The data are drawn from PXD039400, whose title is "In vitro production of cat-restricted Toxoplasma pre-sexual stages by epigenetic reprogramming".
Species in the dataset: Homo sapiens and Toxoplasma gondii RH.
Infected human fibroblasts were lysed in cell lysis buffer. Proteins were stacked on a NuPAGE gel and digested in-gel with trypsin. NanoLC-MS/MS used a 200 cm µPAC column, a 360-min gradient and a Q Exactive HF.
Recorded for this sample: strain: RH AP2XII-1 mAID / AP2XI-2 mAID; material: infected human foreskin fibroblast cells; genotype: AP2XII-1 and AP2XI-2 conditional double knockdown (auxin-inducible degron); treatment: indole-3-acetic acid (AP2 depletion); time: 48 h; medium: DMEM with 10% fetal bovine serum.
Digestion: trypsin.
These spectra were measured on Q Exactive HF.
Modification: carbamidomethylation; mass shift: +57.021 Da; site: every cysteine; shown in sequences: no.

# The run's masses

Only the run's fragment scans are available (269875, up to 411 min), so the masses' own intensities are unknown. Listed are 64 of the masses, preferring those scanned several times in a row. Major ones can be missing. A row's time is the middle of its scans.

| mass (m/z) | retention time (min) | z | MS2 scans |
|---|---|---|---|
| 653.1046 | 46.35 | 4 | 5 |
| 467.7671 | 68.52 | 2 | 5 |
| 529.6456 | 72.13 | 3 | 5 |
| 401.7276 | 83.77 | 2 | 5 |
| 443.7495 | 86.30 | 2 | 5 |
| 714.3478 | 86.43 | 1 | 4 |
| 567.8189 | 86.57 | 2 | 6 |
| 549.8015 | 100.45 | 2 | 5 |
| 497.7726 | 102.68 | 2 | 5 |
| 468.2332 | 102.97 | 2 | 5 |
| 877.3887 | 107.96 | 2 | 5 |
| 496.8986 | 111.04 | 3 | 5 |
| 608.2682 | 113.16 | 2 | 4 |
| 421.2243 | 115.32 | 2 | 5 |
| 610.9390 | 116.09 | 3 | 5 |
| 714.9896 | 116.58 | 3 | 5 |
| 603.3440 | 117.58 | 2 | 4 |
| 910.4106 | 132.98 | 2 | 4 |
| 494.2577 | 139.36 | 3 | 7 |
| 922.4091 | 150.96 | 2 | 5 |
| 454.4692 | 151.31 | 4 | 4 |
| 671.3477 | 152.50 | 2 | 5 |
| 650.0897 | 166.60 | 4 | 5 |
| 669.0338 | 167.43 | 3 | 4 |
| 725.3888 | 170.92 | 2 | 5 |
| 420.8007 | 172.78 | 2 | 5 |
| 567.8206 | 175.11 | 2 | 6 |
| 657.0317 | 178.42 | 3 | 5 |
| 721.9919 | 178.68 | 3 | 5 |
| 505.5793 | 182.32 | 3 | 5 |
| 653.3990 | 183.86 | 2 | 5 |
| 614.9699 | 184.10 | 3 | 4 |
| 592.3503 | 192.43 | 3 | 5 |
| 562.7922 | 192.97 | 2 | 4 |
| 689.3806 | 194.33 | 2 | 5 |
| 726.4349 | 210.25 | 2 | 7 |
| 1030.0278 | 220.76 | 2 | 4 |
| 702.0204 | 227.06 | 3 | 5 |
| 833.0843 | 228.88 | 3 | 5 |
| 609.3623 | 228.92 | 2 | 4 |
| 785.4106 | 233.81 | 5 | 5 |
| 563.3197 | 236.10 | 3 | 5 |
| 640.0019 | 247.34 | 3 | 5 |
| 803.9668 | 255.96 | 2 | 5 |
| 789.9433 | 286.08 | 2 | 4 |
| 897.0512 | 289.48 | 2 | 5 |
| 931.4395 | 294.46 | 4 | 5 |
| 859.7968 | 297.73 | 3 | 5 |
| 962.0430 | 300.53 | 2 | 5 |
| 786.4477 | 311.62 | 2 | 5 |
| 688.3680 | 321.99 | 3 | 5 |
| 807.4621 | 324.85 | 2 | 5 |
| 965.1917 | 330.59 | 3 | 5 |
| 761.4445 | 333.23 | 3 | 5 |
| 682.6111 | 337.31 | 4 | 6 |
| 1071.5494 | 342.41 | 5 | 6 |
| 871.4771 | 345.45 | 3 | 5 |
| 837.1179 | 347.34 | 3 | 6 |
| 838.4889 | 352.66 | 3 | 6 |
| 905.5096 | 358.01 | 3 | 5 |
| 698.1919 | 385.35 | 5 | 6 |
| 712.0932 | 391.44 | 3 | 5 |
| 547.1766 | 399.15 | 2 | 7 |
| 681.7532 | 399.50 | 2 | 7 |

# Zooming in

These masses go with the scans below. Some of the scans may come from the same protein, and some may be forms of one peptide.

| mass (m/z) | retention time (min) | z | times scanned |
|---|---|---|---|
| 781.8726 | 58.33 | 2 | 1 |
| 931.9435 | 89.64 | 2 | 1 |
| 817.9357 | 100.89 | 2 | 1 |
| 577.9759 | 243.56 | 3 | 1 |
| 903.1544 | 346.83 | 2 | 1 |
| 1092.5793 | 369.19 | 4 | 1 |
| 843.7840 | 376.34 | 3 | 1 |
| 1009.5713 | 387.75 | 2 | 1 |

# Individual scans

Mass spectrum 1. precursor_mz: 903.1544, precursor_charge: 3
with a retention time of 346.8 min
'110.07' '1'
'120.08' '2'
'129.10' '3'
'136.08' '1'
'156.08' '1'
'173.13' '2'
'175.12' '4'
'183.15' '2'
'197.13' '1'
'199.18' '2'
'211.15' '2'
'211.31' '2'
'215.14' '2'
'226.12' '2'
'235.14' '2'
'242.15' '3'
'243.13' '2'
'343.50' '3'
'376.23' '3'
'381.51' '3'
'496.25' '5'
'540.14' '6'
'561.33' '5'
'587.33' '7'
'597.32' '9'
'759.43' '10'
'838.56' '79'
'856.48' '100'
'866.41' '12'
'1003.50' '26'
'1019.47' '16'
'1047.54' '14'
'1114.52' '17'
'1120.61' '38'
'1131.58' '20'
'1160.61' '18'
Ion assignments:
mz,ion
561.33,y5
759.43,y7
856.48,y8
1131.58,y10
376.23,b3
1047.54,b9
1160.61,b10
129.10,y1-H2O
197.13,internal-TL-H2O
215.14,internal-TL
242.15,internal-QL
496.25,internal-PPTEA
136.08,imm(Y)
Leading candidate: IVYVEQLSDILSTLQM[Oxidation]PPTEALTK isolated at M+2
Probability correct: 90%
Other possibilities: none

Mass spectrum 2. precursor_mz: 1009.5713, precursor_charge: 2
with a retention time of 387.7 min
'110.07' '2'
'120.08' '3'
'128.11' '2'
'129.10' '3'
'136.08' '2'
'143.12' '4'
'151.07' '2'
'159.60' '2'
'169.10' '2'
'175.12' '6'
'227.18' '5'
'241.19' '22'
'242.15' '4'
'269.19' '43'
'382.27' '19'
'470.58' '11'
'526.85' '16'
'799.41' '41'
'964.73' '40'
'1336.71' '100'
Ion assignments: no ion series assigned
Leading candidate: none found

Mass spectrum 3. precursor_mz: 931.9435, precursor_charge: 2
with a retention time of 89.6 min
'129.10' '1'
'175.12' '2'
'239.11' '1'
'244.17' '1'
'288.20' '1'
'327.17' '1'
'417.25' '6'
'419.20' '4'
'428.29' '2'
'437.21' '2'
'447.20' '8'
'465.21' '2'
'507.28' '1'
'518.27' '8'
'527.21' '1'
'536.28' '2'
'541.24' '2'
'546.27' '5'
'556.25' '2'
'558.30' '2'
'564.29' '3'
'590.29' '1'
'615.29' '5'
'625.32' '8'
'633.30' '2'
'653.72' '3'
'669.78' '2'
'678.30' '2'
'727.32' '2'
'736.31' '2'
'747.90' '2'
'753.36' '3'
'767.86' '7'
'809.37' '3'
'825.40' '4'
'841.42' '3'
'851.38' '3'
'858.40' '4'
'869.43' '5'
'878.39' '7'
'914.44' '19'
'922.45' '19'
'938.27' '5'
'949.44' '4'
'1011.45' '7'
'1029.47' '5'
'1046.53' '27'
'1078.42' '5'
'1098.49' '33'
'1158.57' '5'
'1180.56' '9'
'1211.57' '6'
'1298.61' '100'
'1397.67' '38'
Ion assignments:
mz,ion
175.12,y1
288.20,y2
417.25,y3
1011.45,y8
1098.49,y9
1211.57,y10
1298.61,y11
1397.67,y12
767.86,y13 2+
465.21,b4
541.24,y9-NH3 2+
809.37,y14-H2O 2+
858.40,y15-NH3 2+
447.20,b4-H2O
546.27,b5-H2O
633.30,b6-H2O
437.21,a4
922.45,prec-H2O 2+
239.11,internal-TH
Leading candidate: EPTHVSISMQYGDELR isolated at M+1
Probability correct: 99%
Other possibilities: none

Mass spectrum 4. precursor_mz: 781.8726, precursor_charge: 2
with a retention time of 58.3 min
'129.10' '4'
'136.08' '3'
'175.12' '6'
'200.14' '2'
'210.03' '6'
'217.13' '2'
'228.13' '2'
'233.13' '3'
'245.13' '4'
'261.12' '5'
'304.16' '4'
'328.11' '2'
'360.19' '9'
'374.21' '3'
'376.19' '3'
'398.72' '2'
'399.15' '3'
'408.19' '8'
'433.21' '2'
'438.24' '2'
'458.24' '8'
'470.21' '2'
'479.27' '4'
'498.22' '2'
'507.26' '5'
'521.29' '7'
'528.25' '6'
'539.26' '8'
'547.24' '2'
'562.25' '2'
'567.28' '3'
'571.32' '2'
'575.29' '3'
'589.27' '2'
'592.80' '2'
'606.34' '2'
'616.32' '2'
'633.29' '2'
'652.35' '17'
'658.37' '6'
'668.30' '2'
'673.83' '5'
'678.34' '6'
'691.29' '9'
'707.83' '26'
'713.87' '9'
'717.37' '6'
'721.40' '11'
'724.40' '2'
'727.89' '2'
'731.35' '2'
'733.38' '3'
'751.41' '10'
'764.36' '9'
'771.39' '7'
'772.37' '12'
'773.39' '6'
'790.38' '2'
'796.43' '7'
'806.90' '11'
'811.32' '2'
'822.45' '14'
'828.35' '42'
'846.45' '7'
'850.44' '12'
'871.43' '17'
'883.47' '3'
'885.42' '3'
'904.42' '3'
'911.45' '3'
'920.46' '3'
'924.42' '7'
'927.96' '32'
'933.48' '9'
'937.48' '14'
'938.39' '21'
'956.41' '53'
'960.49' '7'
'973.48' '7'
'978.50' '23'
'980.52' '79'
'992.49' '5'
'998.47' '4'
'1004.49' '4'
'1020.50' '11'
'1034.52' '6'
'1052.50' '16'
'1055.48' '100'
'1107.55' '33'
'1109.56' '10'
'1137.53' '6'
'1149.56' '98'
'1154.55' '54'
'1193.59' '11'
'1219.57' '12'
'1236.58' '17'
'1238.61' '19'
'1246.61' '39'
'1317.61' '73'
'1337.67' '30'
Ion assignments:
mz,ion
175.12,y1
304.16,y2
433.21,y3
562.25,y4
691.29,y5
828.35,y6
956.41,y7
1055.48,y8
1154.55,y9
1317.61,y10
707.83,y11 2+
245.13,b2
408.19,b3
507.26,b4
606.34,b5
811.32,y6-NH3
938.39,y7-H2O
1137.53,y9-NH3
717.37,b6-NH3
217.13,a2
479.27,a4
772.37,prec-H2O 2+
360.19,internal-PYV
136.08,imm(Y)
Leading candidate: FPYVVQHEEEER isolated at M+1
Probability correct: 99%
Other possibilities: none

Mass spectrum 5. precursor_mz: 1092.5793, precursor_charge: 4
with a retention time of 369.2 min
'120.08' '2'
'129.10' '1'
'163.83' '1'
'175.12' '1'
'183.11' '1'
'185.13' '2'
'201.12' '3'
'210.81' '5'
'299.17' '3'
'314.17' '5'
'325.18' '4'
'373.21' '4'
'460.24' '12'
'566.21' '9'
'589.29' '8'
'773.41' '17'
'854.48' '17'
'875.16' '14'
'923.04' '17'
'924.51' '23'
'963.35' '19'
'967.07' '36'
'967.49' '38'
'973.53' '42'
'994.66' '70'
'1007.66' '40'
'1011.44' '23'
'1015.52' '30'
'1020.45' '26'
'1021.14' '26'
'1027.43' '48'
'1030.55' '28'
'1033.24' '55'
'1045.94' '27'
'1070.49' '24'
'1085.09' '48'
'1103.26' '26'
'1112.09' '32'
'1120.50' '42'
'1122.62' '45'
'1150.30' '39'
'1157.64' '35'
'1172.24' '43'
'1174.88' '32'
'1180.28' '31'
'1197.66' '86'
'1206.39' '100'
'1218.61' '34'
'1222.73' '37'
Ion assignments:
mz,ion
373.21,y3
460.24,y4
589.29,y5
773.41,y7
973.53,y9
1157.64,y11
185.13,b2
314.17,b3
129.10,y1-H2O
120.08,imm(F)
Leading candidate: IAEVFAPSFCRPPTKPDAQAPIVTQM[Oxidation]IVQAISLAIESPEK isolated at M+1
Probability correct: 50%
Other possibilities: none of these [50%]

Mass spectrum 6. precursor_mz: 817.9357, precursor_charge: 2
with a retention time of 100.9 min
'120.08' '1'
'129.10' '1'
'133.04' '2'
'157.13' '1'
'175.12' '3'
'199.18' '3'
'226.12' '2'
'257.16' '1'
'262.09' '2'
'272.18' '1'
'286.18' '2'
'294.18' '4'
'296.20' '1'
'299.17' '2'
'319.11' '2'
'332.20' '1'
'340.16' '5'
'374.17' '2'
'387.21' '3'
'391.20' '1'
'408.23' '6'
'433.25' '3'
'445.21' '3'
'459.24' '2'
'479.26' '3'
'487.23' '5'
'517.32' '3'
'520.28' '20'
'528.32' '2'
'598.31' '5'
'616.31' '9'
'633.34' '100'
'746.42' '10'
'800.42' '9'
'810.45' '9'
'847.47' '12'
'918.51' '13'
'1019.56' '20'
Ion assignments:
mz,ion
294.18,y2
408.23,y3
633.34,y5
746.42,y6
847.47,y7
918.51,y8
1019.56,y9
387.21,b3
616.31,b6
129.10,y1-H2O
391.20,y3-NH3
598.31,b6-H2O
199.18,a2
226.12,internal-PQ
262.09,internal-CT
286.18,internal-ATI
319.11,internal-CTG
340.16,internal-PQN
487.23,internal-PQNF
120.08,imm(F)
133.04,imm(C(cam))
Leading candidate: LLCTGATATIPQNFK
Probability correct: 99%
Other possibilities: none

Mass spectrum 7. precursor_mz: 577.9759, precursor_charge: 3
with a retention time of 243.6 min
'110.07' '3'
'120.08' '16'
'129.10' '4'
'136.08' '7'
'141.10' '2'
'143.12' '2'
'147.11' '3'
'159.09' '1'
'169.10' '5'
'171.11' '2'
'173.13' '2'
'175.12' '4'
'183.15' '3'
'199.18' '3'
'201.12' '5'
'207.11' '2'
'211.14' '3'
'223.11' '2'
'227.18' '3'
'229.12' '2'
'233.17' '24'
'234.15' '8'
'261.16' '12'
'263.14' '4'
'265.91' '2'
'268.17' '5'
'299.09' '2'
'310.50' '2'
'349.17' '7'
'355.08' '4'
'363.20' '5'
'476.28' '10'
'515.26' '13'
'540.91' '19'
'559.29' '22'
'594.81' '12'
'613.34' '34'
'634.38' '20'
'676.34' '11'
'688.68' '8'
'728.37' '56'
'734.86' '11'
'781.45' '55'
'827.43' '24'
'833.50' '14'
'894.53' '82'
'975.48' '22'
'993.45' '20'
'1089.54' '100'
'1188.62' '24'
Ion assignments:
mz,ion
175.12,y1
363.20,y3
476.28,y4
613.34,y5
728.37,y6
827.43,y7
1089.54,y9
1188.62,y10
594.81,y10 2+
676.34,y11 2+
211.14,b2
183.15,a2
141.10,internal-PA-CO
143.12,internal-AV-CO
169.10,internal-PA
171.11,internal-AV
263.14,internal-VY
268.17,internal-PAV
110.07,imm(H)
120.08,imm(F)
136.08,imm(Y)
Leading candidate: LPAVYVDFVDHITSR
Probability correct: 99%
Other possibilities: none

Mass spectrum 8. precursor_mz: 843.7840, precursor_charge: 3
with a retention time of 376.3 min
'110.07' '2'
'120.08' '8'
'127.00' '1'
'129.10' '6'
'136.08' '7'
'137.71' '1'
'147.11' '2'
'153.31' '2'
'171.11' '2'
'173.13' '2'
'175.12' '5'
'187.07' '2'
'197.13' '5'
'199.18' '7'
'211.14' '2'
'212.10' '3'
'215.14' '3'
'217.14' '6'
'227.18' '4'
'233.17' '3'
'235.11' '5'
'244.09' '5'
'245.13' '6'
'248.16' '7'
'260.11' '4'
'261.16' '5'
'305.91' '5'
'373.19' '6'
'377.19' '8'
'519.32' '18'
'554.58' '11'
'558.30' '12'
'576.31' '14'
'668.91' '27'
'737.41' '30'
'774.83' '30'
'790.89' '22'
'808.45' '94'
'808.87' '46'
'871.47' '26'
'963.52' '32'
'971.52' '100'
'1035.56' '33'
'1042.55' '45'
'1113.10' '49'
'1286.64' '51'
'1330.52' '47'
Ion assignments:
mz,ion
147.11,y1
248.16,y2
519.32,y5
737.41,y7
808.45,y8
971.52,y9
1042.55,y10
227.18,b2
576.31,b5
129.10,y1-H2O
558.30,b5-H2O
199.18,a2
171.11,internal-LG
187.07,internal-GE
197.13,internal-LT-H2O
211.14,internal-LP
215.14,internal-LT
217.14,internal-PF-CO
233.17,internal-LF-CO
235.11,internal-AY
244.09,internal-GEG
245.13,internal-PF
261.16,internal-LF
120.08,imm(F)
136.08,imm(Y)
Leading candidate: LLFDSLPTPFLGEGAYAAFSALTK
Probability correct: 90%
Other possibilities: none

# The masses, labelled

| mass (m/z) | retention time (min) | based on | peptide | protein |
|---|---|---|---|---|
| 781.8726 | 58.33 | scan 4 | FPYVVQHEEEER isolated at M+1 | RhoGAP domain-containing protein (B6KK16) |
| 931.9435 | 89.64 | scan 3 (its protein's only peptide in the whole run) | EPTHVSISMQYGDELR isolated at M+1 | SAG-related sequence SRS67 (B9Q846) (rests on one peptide) |
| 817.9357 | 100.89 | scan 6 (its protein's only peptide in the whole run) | LLCTGATATIPQNFK | SAG-related sequence SRS67 (B9Q846) (rests on one peptide) |
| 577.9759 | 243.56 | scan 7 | LPAVYVDFVDHITSR | RhoGAP domain-containing protein (B6KK16) |
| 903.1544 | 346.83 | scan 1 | IVYVEQLSDILSTLQM[Oxidation]PPTEALTK isolated at M+2 | RhoGAP domain-containing protein (B6KK16) |
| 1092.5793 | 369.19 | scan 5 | IAEVFAPSFCRPPTKPDAQAPIVTQM[Oxidation]IVQAISLAIESPEK isolated at M+1 (uncertain) | RhoGAP domain-containing protein (B6KK16), if the peptide is right |
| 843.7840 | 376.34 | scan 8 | LLFDSLPTPFLGEGAYAAFSALTK | RhoGAP domain-containing protein (B6KK16) |
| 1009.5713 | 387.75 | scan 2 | unlabelled | - |

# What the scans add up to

- Scans 1, 4, 7 and 8: 4 peptides of RhoGAP domain-containing protein (BN1205_022250, B6KK16, Toxoplasma gondii). These scans cover residues 150-185, 217-231 and 277-300 of its 523 residues. Scan 5 may belong here too.
- Scans 3 and 6: 2 peptides of SAG-related sequence SRS67 (BN1205_067870, B9Q846, Toxoplasma gondii). These scans cover residues 46-76 of its 210 residues.